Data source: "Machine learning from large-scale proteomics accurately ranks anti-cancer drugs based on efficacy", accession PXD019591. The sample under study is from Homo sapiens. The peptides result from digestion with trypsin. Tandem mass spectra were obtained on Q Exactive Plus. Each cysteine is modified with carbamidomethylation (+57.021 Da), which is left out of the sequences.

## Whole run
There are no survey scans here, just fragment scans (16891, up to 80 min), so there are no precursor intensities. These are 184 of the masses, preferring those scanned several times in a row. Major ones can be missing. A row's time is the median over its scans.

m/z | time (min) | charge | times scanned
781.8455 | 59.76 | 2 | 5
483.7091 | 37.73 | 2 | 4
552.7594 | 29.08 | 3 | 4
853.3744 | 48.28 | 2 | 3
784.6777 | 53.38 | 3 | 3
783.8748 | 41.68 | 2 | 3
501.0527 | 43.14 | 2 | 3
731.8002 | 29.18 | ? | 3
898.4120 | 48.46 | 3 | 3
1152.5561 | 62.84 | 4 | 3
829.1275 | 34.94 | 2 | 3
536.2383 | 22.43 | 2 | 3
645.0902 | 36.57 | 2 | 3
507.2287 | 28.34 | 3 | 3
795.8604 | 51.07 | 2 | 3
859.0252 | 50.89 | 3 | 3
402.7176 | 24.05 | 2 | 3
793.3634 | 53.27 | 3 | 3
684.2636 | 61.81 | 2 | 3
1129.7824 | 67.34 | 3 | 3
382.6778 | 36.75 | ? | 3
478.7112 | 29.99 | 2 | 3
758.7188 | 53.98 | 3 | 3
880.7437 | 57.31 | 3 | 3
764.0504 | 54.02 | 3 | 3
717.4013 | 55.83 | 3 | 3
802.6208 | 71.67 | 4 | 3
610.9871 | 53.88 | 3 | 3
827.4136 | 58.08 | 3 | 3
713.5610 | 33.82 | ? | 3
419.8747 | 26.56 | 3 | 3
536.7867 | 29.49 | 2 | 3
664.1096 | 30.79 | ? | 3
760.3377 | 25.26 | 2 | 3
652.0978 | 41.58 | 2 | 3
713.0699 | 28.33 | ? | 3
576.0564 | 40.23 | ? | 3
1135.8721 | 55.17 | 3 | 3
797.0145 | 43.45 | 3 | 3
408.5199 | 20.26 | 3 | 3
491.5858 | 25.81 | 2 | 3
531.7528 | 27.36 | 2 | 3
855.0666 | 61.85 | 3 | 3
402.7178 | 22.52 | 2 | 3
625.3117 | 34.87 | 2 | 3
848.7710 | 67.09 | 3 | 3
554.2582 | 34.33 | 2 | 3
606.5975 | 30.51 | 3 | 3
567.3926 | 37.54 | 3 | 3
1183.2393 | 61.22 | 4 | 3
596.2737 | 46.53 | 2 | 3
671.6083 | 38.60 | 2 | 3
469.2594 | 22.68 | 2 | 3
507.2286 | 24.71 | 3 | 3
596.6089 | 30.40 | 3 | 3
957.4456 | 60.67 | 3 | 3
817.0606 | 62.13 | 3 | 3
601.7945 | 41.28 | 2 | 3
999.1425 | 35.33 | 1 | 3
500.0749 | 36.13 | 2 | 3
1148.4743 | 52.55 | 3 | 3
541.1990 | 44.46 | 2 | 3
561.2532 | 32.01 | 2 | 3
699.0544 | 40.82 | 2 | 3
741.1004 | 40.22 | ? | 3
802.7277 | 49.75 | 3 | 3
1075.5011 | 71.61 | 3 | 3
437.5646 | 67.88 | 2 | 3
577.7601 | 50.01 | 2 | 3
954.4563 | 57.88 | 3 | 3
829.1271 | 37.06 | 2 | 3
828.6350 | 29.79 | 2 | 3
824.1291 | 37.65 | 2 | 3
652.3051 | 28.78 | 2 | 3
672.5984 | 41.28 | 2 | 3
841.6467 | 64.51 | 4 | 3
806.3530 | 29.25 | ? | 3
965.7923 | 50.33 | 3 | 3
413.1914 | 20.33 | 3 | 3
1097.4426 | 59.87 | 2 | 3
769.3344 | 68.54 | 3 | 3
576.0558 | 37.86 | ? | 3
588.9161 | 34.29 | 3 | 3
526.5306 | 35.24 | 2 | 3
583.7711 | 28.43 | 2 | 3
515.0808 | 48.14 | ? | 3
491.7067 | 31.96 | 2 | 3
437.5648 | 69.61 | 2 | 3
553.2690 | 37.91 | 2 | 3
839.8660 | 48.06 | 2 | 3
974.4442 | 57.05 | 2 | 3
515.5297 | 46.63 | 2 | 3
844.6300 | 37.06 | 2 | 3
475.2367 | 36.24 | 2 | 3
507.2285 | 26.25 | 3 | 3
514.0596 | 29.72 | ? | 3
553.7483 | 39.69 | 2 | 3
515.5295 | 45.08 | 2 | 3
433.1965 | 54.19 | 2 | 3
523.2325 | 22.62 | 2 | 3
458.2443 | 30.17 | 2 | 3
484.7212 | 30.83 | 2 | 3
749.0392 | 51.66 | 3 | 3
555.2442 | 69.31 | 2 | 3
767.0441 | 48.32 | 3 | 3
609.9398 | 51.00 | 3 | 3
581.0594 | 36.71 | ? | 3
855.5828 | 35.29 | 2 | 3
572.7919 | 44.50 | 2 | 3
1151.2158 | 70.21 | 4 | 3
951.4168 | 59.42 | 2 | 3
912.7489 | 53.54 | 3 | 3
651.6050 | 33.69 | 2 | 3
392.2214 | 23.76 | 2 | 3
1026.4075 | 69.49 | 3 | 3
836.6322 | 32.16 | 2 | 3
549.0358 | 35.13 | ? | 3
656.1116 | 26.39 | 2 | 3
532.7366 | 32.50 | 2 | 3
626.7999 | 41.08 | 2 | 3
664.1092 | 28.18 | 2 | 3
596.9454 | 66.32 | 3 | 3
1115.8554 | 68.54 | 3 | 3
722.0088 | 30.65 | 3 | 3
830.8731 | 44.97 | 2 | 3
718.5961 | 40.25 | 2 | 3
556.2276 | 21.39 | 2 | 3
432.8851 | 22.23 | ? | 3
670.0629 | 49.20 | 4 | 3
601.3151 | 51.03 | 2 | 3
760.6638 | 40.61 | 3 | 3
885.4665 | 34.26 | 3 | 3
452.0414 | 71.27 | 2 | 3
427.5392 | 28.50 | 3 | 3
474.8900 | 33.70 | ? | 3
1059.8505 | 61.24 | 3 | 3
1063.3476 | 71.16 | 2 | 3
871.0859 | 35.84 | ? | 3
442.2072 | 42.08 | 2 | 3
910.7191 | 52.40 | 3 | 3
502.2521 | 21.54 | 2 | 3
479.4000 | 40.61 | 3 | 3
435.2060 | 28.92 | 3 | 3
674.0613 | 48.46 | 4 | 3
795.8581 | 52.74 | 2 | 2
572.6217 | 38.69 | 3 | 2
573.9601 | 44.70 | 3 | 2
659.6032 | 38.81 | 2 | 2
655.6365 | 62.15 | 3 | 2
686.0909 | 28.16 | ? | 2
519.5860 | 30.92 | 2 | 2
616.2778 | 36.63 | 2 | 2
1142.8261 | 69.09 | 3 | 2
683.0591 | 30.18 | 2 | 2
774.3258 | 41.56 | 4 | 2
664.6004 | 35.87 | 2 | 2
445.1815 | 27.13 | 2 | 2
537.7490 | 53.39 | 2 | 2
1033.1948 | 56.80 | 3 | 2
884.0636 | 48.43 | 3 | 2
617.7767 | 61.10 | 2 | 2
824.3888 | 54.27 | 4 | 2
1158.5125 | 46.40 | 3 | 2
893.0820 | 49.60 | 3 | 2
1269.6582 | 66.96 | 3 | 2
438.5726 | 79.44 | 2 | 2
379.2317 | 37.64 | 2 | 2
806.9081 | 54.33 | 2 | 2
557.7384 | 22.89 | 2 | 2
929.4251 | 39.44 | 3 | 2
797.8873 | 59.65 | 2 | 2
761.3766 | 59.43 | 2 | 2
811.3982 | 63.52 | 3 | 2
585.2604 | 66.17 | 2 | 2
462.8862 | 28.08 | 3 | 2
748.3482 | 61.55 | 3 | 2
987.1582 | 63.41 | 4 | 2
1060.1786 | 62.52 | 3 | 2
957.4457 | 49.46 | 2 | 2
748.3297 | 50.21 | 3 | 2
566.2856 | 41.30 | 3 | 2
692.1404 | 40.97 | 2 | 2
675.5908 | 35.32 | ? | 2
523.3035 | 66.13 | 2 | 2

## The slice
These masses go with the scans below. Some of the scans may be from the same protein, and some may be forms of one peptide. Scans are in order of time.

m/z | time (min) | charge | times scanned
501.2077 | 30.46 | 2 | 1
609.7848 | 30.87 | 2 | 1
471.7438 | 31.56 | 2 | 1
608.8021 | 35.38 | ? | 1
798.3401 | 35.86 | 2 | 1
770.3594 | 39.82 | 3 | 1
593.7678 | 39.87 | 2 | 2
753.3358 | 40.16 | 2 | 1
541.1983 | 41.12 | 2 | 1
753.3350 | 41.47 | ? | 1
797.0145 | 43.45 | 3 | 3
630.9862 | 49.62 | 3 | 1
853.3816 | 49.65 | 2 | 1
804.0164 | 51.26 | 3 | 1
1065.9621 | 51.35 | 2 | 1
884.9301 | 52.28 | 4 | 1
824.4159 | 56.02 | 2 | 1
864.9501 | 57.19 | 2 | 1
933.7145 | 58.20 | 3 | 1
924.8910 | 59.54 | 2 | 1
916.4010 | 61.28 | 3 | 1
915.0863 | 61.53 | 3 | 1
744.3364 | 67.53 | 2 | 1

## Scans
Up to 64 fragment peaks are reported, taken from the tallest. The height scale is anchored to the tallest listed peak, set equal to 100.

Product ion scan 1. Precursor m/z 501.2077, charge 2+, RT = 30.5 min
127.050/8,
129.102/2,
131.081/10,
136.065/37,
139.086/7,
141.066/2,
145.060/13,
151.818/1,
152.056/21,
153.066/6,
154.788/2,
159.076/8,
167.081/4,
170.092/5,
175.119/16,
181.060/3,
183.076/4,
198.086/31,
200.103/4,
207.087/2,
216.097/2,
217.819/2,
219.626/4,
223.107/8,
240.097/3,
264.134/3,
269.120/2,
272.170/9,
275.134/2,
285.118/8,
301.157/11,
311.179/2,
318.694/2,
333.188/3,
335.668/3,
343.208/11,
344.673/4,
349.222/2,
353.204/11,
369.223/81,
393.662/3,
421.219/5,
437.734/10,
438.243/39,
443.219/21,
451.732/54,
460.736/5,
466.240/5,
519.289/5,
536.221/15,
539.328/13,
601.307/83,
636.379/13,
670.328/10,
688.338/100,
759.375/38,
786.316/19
Hits:
#1 GSASYS[+79.9663]PPR (99%)
Source protein: Protein POLR1D, isoform 2 (POLR1D, P0DPB5)
Ions assigned: 175.119 -> y1 +R | 272.170 -> y2 +P | 369.223 -> y3 +P | 536.221 -> y4 +S[+79.9663] | 786.316 -> y6 +SY | 393.662 -> y6^2 | 145.060 -> b2 +GS | 216.097 -> b3 +A | 438.243 -> y4-H3PO4 | 219.626 -> y4-H3PO4^2 | 601.307 -> y5-H3PO4 | 301.157 -> y5-H3PO4^2 | 688.338 -> y6-H3PO4 | 344.673 -> y6-H3PO4^2 | 759.375 -> y7-H3PO4 | 127.050 -> b2-H2O | 198.086 -> b3-H2O | 285.118 -> b4-H2O | 131.081 -> int. SA-CO | 141.066 -> int. SA-H2O | 159.076 -> int. SA

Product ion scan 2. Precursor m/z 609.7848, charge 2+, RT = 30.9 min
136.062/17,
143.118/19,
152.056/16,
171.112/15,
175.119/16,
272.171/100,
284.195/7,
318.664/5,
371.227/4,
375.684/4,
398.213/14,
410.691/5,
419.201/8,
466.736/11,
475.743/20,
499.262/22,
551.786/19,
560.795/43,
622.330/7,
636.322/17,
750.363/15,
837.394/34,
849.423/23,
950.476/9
Hits:
#1 GLLSNHTGS[+79.9663]PR (99%)
Source protein: Chromatin assembly factor 1 subunit A (CHAF1A, Q13111)
Ions assigned: 175.119 -> y1 +R | 272.171 -> y2 +P | 171.112 -> b2 +GL | 284.195 -> b3 +L | 371.227 -> b4 +S | 622.330 -> b6 +NH | 398.213 -> y4-H3PO4 | 499.262 -> y5-H3PO4 | 636.322 -> y6-H3PO4 | 318.664 -> y6-H3PO4^2 | 750.363 -> y7-H3PO4 | 375.684 -> y7-H3PO4^2 | 837.394 -> y8-H3PO4 | 419.201 -> y8-H3PO4^2 | 950.476 -> y9-H3PO4 | 475.743 -> y9-H3PO4^2 | 849.423 -> b9-H3PO4 | 143.118 -> a2 | 560.795 -> precursor-H3PO4^2

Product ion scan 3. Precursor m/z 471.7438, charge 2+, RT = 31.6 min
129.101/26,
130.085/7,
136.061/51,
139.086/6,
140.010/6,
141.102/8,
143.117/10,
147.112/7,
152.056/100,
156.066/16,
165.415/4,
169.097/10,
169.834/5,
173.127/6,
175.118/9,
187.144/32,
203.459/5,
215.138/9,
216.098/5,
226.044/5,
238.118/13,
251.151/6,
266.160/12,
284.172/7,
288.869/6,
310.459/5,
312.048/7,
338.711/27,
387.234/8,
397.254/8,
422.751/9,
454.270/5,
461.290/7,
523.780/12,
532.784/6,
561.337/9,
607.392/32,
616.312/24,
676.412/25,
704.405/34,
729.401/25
Hits:
#1 APS[+79.9663]PLLHK (99%)
Source protein: Protein chibby homolog 2 (CBY2, Q8NA61)
Ions assigned: 147.112 -> y1 +K | 284.172 -> y2 +H | 397.254 -> y3 +L | 607.392 -> y5 +PL | 169.097 -> b2 +AP | 129.101 -> y1-H2O | 130.085 -> y1-NH3 | 266.160 -> y2-H2O | 676.412 -> y6-H3PO4 | 338.711 -> y6-H3PO4^2 | 387.234 -> y7-H3PO4^2 | 238.118 -> b3-H3PO4 | 561.337 -> b6-H3PO4 | 141.102 -> a2 | 422.751 -> precursor-H3PO4^2 | 461.290 -> int. PLLH

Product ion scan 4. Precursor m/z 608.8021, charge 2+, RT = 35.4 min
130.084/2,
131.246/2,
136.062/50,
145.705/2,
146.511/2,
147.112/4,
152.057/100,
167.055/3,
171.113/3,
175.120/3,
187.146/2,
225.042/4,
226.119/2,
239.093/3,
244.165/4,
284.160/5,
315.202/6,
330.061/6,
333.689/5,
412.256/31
Hits:
#1 TPQS[+79.9663]PTLPPAK (80%)
#2 T[+79.9663]PQSPTLPPAK (10%)
Source protein: Coxsackievirus and adenovirus receptor (CXADR, P78310)
Ions assigned (first sequence): 147.112 -> y1 +K | 315.202 -> y3 +PA | 412.256 -> y4 +P | 130.084 -> y1-NH3 | 171.113 -> a2

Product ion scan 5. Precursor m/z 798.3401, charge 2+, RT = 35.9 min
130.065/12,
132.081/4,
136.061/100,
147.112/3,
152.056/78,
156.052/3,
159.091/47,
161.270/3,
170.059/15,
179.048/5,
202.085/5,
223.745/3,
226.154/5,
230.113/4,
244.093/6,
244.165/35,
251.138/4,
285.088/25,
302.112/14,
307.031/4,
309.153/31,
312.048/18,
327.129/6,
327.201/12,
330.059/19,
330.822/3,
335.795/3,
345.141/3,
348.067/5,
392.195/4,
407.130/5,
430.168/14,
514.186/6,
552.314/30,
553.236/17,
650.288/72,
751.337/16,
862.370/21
Hits:
#1 WDQTADQTPGAT[+79.9663]PK (99%)
Source protein: Splicing factor 3B subunit 1 (SF3B1, O75533)
Ions assigned: 147.112 -> y1 +K | 244.165 -> y2 +P | 553.236 -> y5 +GAT[+79.9663] | 650.288 -> y6 +P | 751.337 -> y7 +T | 302.112 -> b2 +WD | 430.168 -> b3 +Q | 226.154 -> y2-H2O | 327.201 -> y3-H3PO4 | 552.314 -> y6-H3PO4 | 862.370 -> y8-NH3 | 514.186 -> b4-NH3 | 230.113 -> int. QT | 244.093 -> int. DQ | 327.129 -> int. DQT-H2O | 345.141 -> int. DQT | 407.130 -> int. PGAT[+79.9663] | 159.091 -> imm(W)

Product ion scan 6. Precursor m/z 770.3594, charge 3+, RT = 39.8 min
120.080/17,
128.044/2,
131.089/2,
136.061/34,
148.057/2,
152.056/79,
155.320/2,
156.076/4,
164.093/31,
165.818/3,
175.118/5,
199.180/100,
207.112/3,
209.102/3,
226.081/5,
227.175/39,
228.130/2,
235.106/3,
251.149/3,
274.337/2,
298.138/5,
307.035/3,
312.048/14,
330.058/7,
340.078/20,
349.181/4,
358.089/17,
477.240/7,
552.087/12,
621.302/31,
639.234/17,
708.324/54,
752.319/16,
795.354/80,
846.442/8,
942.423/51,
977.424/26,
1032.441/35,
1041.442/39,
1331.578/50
Hits:
#1 LLEGEDAHLSSSQFSSGSQSSR (90%)
Source protein: Keratin, type I cytoskeletal 14 (KRT14, P02533) (or a close relative), a common contaminant
Ions assigned: 175.118 -> y1 +R | 349.181 -> y3 +SS | 477.240 -> y4 +Q | 708.324 -> y7 +SGS | 795.354 -> y8 +S | 942.423 -> y9 +F | 1331.578 -> y13 | 977.424 -> y19^2 | 227.175 -> b2 +LL | 199.180 -> a2 | 207.112 -> int. FS-CO | 209.102 -> int. AH | 235.106 -> int. FS | 251.149 -> int. HL | 120.080 -> imm(F)

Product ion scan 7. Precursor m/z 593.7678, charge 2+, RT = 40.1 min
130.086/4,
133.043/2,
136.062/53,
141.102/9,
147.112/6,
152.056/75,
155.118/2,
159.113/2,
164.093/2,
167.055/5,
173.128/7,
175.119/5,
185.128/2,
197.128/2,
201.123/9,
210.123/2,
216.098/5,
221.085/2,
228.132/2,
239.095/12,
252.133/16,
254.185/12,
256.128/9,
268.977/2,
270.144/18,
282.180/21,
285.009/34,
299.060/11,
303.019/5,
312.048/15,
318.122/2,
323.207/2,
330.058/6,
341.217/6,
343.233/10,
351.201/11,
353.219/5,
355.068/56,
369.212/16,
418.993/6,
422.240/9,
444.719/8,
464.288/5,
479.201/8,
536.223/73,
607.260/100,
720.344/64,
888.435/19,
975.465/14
Hits:
#1 ISS[+79.9663]VLAGGSCR (99%)
Source protein: Keratin, type I cytoskeletal 14 (KRT14, P02533) (or a close relative), a common contaminant
Ions assigned: 175.119 -> y1 +R | 479.201 -> y4 +GSC | 536.223 -> y5 +G | 607.260 -> y6 +A | 720.344 -> y7 +L | 201.123 -> b2 +IS | 318.122 -> y2-NH3 | 888.435 -> y9-H3PO4 | 444.719 -> y9-H3PO4^2 | 975.465 -> y10-H3PO4 | 270.144 -> b3-H3PO4 | 369.212 -> b4-H3PO4 | 173.128 -> a2 | 185.128 -> int. LA | 341.217 -> int. VLAG | 133.043 -> imm(C(cam))

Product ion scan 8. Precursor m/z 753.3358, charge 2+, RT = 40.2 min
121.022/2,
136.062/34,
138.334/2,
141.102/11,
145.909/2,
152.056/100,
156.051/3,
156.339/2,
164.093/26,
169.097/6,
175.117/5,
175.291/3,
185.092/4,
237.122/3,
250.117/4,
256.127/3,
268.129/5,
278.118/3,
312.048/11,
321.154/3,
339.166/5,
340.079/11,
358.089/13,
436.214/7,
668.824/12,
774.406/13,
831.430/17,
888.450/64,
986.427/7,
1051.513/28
Hits:
#1 APSTYGGGLS[+79.9663]VSSSR (90%)
Source protein: Keratin, type I cytoskeletal 14 (KRT14, P02533) (or a close relative), a common contaminant
Ions assigned: 175.117 -> y1 +R | 436.214 -> y4 +SSS | 986.427 -> y10 | 169.097 -> b2 +AP | 256.127 -> b3 +S | 774.406 -> y8-H3PO4 | 831.430 -> y9-H3PO4 | 888.450 -> y10-H3PO4 | 1051.513 -> y11-H3PO4 | 668.824 -> y14-H3PO4^2 | 339.166 -> b4-H2O | 141.102 -> a2 | 185.092 -> int. PS

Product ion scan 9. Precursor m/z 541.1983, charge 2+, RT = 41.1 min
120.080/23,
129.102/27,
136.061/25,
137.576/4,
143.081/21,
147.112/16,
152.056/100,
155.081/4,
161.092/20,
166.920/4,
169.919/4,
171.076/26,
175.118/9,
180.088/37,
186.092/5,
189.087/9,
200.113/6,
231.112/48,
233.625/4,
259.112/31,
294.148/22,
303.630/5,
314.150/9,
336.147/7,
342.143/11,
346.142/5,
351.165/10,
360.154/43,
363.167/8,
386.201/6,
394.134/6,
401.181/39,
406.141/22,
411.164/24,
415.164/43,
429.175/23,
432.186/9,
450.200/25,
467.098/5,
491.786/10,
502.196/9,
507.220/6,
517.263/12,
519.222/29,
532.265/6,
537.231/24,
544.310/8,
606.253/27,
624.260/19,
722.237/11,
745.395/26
Hits:
#1 [-17.0265]-QFTSSSS[+79.9663]M[+15.9949]K (90%)
#2 [-17.0265]-QFTSSS[+79.9663]SM[+15.9949]K (5%)
Source protein: Keratin, type I cytoskeletal 14 (KRT14, P02533) (or a close relative), a common contaminant
Ions assigned (first sequence): 147.112 -> y1 +K | 294.148 -> y2 +M[+15.9949] | 722.237 -> y6 | 360.154 -> b3 +[-17.0265]-QFT | 129.102 -> y1-H2O | 363.167 -> y3-H3PO4 | 450.200 -> y4-H3PO4 | 537.231 -> y5-H3PO4 | 624.260 -> y6-H3PO4 | 342.143 -> b3-H2O | 429.175 -> b4-H2O | 231.112 -> a2 | 120.080 -> imm(F)

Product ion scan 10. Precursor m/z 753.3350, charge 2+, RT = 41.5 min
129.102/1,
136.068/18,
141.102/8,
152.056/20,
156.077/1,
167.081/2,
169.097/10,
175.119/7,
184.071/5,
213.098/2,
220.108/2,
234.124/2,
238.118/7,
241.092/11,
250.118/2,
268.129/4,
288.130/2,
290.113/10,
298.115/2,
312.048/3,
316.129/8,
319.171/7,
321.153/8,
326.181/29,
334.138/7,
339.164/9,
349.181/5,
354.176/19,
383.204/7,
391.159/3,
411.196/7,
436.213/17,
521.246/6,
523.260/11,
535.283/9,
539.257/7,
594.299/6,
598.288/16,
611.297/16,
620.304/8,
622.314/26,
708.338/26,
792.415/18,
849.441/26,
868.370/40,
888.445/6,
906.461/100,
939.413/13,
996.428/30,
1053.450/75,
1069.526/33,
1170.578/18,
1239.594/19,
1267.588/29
Same precursor as scan 8. A modification may sit on another residue here, which would move the fragments between the two sites. The peaks in common include that scan's b2, y1 and y4.
Hits:
#1 APS[+79.9663]TYGGGLSVSSSR (95%)
Source protein: Keratin, type I cytoskeletal 14 (KRT14, P02533) (or a close relative), a common contaminant
Ions assigned: 175.119 -> y1 +R | 349.181 -> y3 +SS | 436.213 -> y4 +S | 535.283 -> y5 +V | 622.314 -> y6 +S | 792.415 -> y8 +GL | 849.441 -> y9 +G | 906.461 -> y10 +G | 1069.526 -> y11 +Y | 1170.578 -> y12 +T | 169.097 -> b2 +AP | 888.445 -> y10-H2O | 1239.594 -> y13-H3PO4 | 620.304 -> y13-H3PO4^2 | 238.118 -> b3-H3PO4 | 339.164 -> b4-H3PO4 | 141.102 -> a2

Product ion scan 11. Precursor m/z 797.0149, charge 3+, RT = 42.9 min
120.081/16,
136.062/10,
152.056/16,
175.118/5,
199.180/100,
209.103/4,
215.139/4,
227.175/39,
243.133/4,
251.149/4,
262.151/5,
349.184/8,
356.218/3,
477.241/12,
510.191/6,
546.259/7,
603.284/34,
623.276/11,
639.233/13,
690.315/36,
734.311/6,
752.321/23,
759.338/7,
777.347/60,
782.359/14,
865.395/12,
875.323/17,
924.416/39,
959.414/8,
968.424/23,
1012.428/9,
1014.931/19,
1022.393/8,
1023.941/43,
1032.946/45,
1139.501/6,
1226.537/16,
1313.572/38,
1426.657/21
Relative to scan 6, this peptide measures about 79.97 Da heavier. Shared peaks include scan 6's b2, y1, y3 and y4. Moved by the same mass: scan 6's y8 to 875.323, y9 to 1022.393.
Hits:
#1 LLEGEDAHLSSSQFSSGS[+79.9663]QSSR (95%)
Source protein: Keratin, type I cytoskeletal 14 (KRT14, P02533) (or a close relative), a common contaminant
Ions assigned: 175.118 -> y1 +R | 262.151 -> y2 +S | 349.184 -> y3 +S | 477.241 -> y4 +Q | 875.323 -> y8 | 1022.393 -> y9 +F | 227.175 -> b2 +LL | 356.218 -> b3 +E | 546.259 -> y5-H3PO4 | 603.284 -> y6-H3PO4 | 690.315 -> y7-H3PO4 | 777.347 -> y8-H3PO4 | 924.416 -> y9-H3PO4 | 1139.501 -> y11-H3PO4 | 1226.537 -> y12-H3PO4 | 1313.572 -> y13-H3PO4 | 1426.657 -> y14-H3PO4 | 782.359 -> y15-H3PO4^2 | 968.424 -> y19-H3PO4^2 | 1032.946 -> y20-H3PO4^2 | 199.180 -> a2 | 209.103 -> int. AH | 215.139 -> int. LE-CO | 243.133 -> int. LE | 251.149 -> int. HL | 120.081 -> imm(F)

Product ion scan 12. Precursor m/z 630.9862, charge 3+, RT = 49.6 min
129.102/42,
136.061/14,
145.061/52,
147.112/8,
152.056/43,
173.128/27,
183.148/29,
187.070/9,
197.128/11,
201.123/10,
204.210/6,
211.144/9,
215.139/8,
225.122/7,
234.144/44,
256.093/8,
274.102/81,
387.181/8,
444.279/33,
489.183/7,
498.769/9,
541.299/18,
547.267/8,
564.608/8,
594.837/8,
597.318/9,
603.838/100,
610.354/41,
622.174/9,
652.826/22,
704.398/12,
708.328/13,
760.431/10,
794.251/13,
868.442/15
Hits:
#1 SGEISLPIKEEPS[+79.9663]PISK (99%)
Source protein: Myocardin-related transcription factor B (MRTFB, Q9ULH7)
Ions assigned: 147.112 -> y1 +K | 234.144 -> y2 +S | 444.279 -> y4 +PI | 708.328 -> y6 +PS[+79.9663] | 652.826 -> y11^2 | 145.061 -> b2 +SG | 274.102 -> b3 +E | 387.181 -> b4 +I | 129.102 -> y1-H2O | 610.354 -> y6-H3PO4 | 868.442 -> y8-H3PO4 | 498.769 -> y9-H3PO4^2 | 603.838 -> y11-H3PO4^2 | 760.431 -> y14-H3PO4^2 | 256.093 -> b3-H2O | 173.128 -> int. IS-CO | 183.148 -> int. LP-CO | 187.070 -> int. GE | 201.123 -> int. IS | 211.144 -> int. LP | 597.318 -> int. PIKEE

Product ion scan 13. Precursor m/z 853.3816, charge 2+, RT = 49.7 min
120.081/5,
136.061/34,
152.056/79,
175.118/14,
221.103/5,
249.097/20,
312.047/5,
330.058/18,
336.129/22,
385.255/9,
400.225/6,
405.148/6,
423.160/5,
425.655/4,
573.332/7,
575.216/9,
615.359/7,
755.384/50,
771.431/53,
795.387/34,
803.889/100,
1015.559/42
Hits:
#1 [-17.0265]-QHSSTS[+79.9663]PFPTSTPLR (80%)
#2 [-17.0265]-QHSST[+79.9663]SPFPTSTPLR (10%)
#3 [-17.0265]-QHSS[+79.9663]TSPFPTSTPLR (10%)
Source protein: Chromatin assembly factor 1 subunit A (CHAF1A, Q13111)
Ions assigned (first sequence): 175.118 -> y1 +R | 385.255 -> y3 +PL | 573.332 -> y5 +ST | 771.431 -> y7 +PT | 1015.559 -> y9 +PF | 249.097 -> b2 +[-17.0265]-QH | 336.129 -> b3 +S | 423.160 -> b4 +S | 405.148 -> b4-H2O | 221.103 -> a2 | 120.081 -> imm(F)

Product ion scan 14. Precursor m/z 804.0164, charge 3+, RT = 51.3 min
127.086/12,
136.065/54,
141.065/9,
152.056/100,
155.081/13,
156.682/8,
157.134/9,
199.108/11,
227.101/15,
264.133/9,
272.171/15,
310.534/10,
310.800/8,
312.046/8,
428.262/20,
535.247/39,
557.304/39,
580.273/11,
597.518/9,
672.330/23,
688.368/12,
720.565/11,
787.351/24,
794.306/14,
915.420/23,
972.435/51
Hits:
#1 VYFQS[+79.9663]PPGAAGEGPGGADDEGPVR (80%)
#2 VY[+79.9663]FQSPPGAAGEGPGGADDEGPVR (10%)
Source protein: Protein phosphatase 1 regulatory subunit 14B (PPP1R14B, Q96C90)
Ions assigned (first sequence): 428.262 -> y4 | 557.304 -> y5 +E | 672.330 -> y6 +D | 787.351 -> y7 +D | 915.420 -> y9 +GA | 972.435 -> y10 +G | 535.247 -> y11^2 +P

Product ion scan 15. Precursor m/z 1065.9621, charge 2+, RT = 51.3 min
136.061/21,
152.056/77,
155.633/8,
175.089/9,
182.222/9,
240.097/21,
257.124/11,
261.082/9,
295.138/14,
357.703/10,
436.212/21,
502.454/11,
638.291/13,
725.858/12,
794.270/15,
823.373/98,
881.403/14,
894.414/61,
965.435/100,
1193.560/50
Hits:
#1 AMTLS[+79.9663]PQEEVAAGQMASSSR (85%)
#2 AMT[+79.9663]LSPQEEVAAGQMASSSR (5%)
Source protein: Transforming acidic coiled-coil-containing protein 3 (TACC3, Q9Y6A5)
Ions assigned (first sequence): 436.212 -> y4 | 638.291 -> y6 +MA | 823.373 -> y8 +GQ | 894.414 -> y9 +A | 965.435 -> y10 +A | 1193.560 -> y12 +EV | 175.089 -> a2 | 257.124 -> int. AGQ

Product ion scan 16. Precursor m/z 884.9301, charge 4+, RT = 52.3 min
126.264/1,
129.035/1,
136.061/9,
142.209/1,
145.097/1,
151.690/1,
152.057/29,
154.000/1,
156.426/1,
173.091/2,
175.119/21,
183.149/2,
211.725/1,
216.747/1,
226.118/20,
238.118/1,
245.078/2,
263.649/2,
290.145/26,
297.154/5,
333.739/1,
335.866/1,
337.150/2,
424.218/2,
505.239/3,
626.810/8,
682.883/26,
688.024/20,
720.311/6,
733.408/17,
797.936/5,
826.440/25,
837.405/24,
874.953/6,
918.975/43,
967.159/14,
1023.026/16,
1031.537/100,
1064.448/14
Hits:
#1 TAST[+79.9663]PTPPQTGGGLEPQANGETPQVAVIVRPDDR (40%)
#2 TASTPT[+79.9663]PPQTGGGLEPQANGETPQVAVIVRPDDR (30%)
#3 TAS[+79.9663]TPTPPQTGGGLEPQANGETPQVAVIVRPDDR (15%)
Source protein: Eukaryotic translation initiation factor 4 gamma 1 (EIF4G1, Q04637)
Ions assigned (first sequence): 175.119 -> y1 +R | 290.145 -> y2 +D | 682.883 -> y12^2 | 733.408 -> y13^2 +T | 797.936 -> y14^2 +E | 826.440 -> y15^2 +G | 918.975 -> y17^2 +AN | 1031.537 -> y19^2 +PQ | 688.024 -> y19^3 | 173.091 -> b2 +TA | 874.953 -> y16-NH3^2 | 1023.026 -> y19-NH3^2 | 145.097 -> a2 | 226.118 -> int. PQ | 297.154 -> int. PQA | 424.218 -> int. TPPQ

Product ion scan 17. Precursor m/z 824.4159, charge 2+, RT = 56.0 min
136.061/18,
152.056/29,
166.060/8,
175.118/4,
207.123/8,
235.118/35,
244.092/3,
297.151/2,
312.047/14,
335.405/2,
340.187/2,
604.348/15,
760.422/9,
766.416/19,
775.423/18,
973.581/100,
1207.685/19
Hits:
#1 S[+79.9663]SSVPHPFQVTLLR (35%)
#2 SSS[+79.9663]VPHPFQVTLLR (30%)
#3 SS[+79.9663]SVPHPFQVTLLR (25%)
Source protein: Rho guanine nucleotide exchange factor 16 (ARHGEF16, Q5VV41)
Ions assigned (first sequence): 175.118 -> y1 +R | 973.581 -> y8 | 1207.685 -> y10 +PH | 604.348 -> y10^2 | 244.092 -> b3-H3PO4 | 775.423 -> precursor-H3PO4^2 | 207.123 -> int. PH-CO | 235.118 -> int. PH

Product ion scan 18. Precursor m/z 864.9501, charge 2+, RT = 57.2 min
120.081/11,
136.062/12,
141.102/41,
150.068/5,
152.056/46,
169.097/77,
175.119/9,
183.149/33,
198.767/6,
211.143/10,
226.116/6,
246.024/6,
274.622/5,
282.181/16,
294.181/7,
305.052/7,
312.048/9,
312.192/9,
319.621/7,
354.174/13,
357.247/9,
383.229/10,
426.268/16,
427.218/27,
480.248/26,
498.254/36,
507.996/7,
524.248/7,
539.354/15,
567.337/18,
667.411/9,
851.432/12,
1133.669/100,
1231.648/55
Hits:
#1 APITDPQQLQLS[+79.9663]PLK (99%)
Source protein: Ribonucleoside-diphosphate reductase subunit M2 (RRM2, P31350)
Ions assigned: 357.247 -> y3 +PLK | 524.248 -> y4 +S[+79.9663] | 1231.648 -> y10 | 169.097 -> b2 +AP | 282.181 -> b3 +I | 383.229 -> b4 +T | 498.254 -> b5 +D | 851.432 -> b8 +PQQ | 426.268 -> y4-H3PO4 | 539.354 -> y5-H3PO4 | 667.411 -> y6-H3PO4 | 1133.669 -> y10-H3PO4 | 567.337 -> y10-H3PO4^2 | 480.248 -> b5-H2O | 141.102 -> a2 | 183.149 -> int. PI-CO | 211.143 -> int. PI | 226.116 -> int. PQ | 294.181 -> int. PIT-H2O | 312.192 -> int. PIT | 354.174 -> int. PQQ | 427.218 -> int. PITD

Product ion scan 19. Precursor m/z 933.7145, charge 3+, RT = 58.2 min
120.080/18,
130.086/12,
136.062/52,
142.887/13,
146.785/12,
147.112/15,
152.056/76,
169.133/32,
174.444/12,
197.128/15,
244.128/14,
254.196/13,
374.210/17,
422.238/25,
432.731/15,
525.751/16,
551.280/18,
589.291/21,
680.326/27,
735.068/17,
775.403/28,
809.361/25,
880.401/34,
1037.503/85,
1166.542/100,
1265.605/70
Hits:
#1 TTQSM[+15.9949]QDFPVVDS[+79.9663]EEEAEEEFQK (40%)
#2 TTQS[+79.9663]M[+15.9949]QDFPVVDSEEEAEEEFQK (20%)
#3 T[+79.9663]TQSM[+15.9949]QDFPVVDSEEEAEEEFQK (15%)
#4 TT[+79.9663]QSM[+15.9949]QDFPVVDSEEEAEEEFQK (10%)
Source protein: Tuftelin-interacting protein 11 (TFIP11, Q9UBB9)
Ions assigned (first sequence): 147.112 -> y1 +K | 422.238 -> y3 +FQ | 551.280 -> y4 +E | 680.326 -> y5 +E | 809.361 -> y6 +E | 880.401 -> y7 +A | 130.086 -> y1-NH3 | 120.080 -> imm(F)

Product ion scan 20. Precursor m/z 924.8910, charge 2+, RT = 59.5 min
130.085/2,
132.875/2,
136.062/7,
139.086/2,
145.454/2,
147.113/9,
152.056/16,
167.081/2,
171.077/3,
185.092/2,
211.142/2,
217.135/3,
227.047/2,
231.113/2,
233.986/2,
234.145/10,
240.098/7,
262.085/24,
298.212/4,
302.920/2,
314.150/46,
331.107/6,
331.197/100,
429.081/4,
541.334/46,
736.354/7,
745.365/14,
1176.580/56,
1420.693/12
Hits:
#1 TCS[+79.9663]PFTEEFEPLPSK (99%)
Source protein: Grainyhead-like protein 3 homolog (GRHL3, Q8TE85)
Ions assigned: 147.113 -> y1 +K | 234.145 -> y2 +S | 331.197 -> y3 +P | 541.334 -> y5 +PL | 1176.580 -> y10 | 1420.693 -> y12 +PF | 262.085 -> b2 +TC | 429.081 -> b3 +S[+79.9663] | 130.085 -> y1-NH3 | 745.365 -> y13-H3PO4^2 | 331.107 -> b3-H3PO4 | 167.081 -> int. PS-H2O | 185.092 -> int. PS | 211.142 -> int. PL

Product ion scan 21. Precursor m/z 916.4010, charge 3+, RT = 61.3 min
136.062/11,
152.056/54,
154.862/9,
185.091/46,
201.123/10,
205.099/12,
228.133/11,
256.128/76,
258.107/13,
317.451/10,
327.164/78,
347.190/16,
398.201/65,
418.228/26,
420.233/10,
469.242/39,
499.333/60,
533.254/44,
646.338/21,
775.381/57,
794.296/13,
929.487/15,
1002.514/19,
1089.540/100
Hits:
#1 MTNNEDSLS[+79.9663]PTSSTLSNLELDAAEK (50%)
#2 MTNNEDSLSPTSS[+79.9663]TLSNLELDAAEK (10%)
#3 MTNNEDSLSPTS[+79.9663]STLSNLELDAAEK (5%)
#4 MTNNEDSLSPTSST[+79.9663]LSNLELDAAEK (5%)
Source protein: Myocardin-related transcription factor B (MRTFB, Q9ULH7), if the peptide is right
Ions assigned (first sequence): 347.190 -> y3 +AEK | 418.228 -> y4 +A | 533.254 -> y5 +D | 646.338 -> y6 +L | 775.381 -> y7 +E | 1002.514 -> y9 +NL | 1089.540 -> y10 +S | 205.099 -> a2 | 258.107 -> int. DAA

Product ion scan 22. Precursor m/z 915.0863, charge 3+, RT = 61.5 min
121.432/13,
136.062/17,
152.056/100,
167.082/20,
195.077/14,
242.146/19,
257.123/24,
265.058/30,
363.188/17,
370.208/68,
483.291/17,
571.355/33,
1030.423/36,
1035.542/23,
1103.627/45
Hits:
#1 EPTSVSENEGISTIPS[+79.9663]PVTS[+79.9663]PVLSR (15%)
#2 EPTSVSENEGIST[+79.9663]IPSPVTS[+79.9663]PVLSR (10%)
#3 EPTSVSENEGISTIPSPVT[+79.9663]S[+79.9663]PVLSR (5%)
Source protein: Phospholipase DDHD1 (DDHD1, Q8NEL9), if the peptide is right
Ions assigned (first sequence): 571.355 -> y5 | 1035.542 -> y9 | 1030.423 -> b10

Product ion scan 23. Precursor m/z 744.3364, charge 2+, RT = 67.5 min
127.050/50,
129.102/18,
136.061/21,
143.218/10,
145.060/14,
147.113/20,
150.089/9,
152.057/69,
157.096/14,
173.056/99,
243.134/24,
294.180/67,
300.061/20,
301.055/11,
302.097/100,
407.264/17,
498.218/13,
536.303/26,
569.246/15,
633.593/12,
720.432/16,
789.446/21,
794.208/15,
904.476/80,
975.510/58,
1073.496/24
Hits:
#1 GDELADS[+79.9663]ALEIFK (99%)
Source protein: Transforming growth factor-beta-induced protein ig-h3 (TGFBI, Q15582)
Ions assigned: 147.113 -> y1 +K | 294.180 -> y2 +F | 407.264 -> y3 +I | 536.303 -> y4 +E | 720.432 -> y6 +AL | 1073.496 -> y9 +ADS[+79.9663] | 173.056 -> b2 +GD | 302.097 -> b3 +E | 129.102 -> y1-H2O | 789.446 -> y7-H3PO4 | 904.476 -> y8-H3PO4 | 975.510 -> y9-H3PO4 | 145.060 -> a2 | 243.134 -> int. EL

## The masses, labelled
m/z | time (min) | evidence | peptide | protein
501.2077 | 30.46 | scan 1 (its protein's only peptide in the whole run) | GSASYS[+79.9663]PPR | POLR1D (rests on one peptide)
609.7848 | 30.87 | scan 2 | GLLSNHTGS[+79.9663]PR | CHAF1A
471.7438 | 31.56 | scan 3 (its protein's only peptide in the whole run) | APS[+79.9663]PLLHK | CBY2 (rests on one peptide)
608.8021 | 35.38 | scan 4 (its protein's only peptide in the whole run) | TPQS[+79.9663]PTLPPAK (site uncertain) | CXADR (rests on one peptide)
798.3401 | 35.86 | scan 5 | WDQTADQTPGAT[+79.9663]PK | SF3B1
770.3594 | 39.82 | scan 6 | LLEGEDAHLSSSQFSSGSQSSR | KRT14 (or a close relative), a contaminant
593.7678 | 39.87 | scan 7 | ISS[+79.9663]VLAGGSCR | KRT14 (or a close relative), a contaminant
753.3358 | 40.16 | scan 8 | APSTYGGGLS[+79.9663]VSSSR | KRT14 (or a close relative), a contaminant
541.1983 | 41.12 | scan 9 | [-17.0265]-QFTSSSS[+79.9663]M[+15.9949]K (site uncertain) | KRT14 (or a close relative), a contaminant
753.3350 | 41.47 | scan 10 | APS[+79.9663]TYGGGLSVSSSR | KRT14 (or a close relative), a contaminant
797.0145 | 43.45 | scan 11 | LLEGEDAHLSSSQFSSGS[+79.9663]QSSR | KRT14 (or a close relative), a contaminant
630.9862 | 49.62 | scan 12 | SGEISLPIKEEPS[+79.9663]PISK | MRTFB
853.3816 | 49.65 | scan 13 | [-17.0265]-QHSSTS[+79.9663]PFPTSTPLR (site uncertain) | CHAF1A
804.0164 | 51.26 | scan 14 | VYFQS[+79.9663]PPGAAGEGPGGADDEGPVR (site uncertain) | PPP1R14B
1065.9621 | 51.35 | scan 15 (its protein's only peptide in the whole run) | AMTLS[+79.9663]PQEEVAAGQMASSSR (site uncertain) | TACC3 (rests on one peptide)
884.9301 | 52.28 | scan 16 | TAST[+79.9663]PTPPQTGGGLEPQANGETPQVAVIVRPDDR (site uncertain) | EIF4G1
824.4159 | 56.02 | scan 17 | S[+79.9663]SSVPHPFQVTLLR (site uncertain) | ARHGEF16
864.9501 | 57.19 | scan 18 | APITDPQQLQLS[+79.9663]PLK | RRM2
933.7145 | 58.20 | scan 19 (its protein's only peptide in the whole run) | TTQSM[+15.9949]QDFPVVDS[+79.9663]EEEAEEEFQK (site uncertain) | TFIP11 (rests on one peptide)
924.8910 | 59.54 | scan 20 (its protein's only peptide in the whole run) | TCS[+79.9663]PFTEEFEPLPSK | GRHL3 (rests on one peptide)
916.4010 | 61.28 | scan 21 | MTNNEDSLS[+79.9663]PTSSTLSNLELDAAEK (only a guess) | MRTFB, if the peptide is right
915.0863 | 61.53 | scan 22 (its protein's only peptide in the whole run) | EPTSVSENEGISTIPS[+79.9663]PVTS[+79.9663]PVLSR (only a guess) | DDHD1, if the peptide is right (rests on one peptide)
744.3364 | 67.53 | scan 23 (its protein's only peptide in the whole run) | GDELADS[+79.9663]ALEIFK | TGFBI (rests on one peptide)

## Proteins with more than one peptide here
- Scans 2 and 13: 2 peptides of Chromatin assembly factor 1 subunit A (CHAF1A, Q13111). These scans cover residues 305-319 and 764-774 of its 956 residues.
- Scans 6, 7, 8, 9, 10 and 11: 4 peptides of Keratin, type I cytoskeletal 14 (KRT14, P02533), a common contaminant. These scans cover residues 7-15, 31-56 and 418-439 of its 472 residues. 2 of the peptides could also come from a close relative.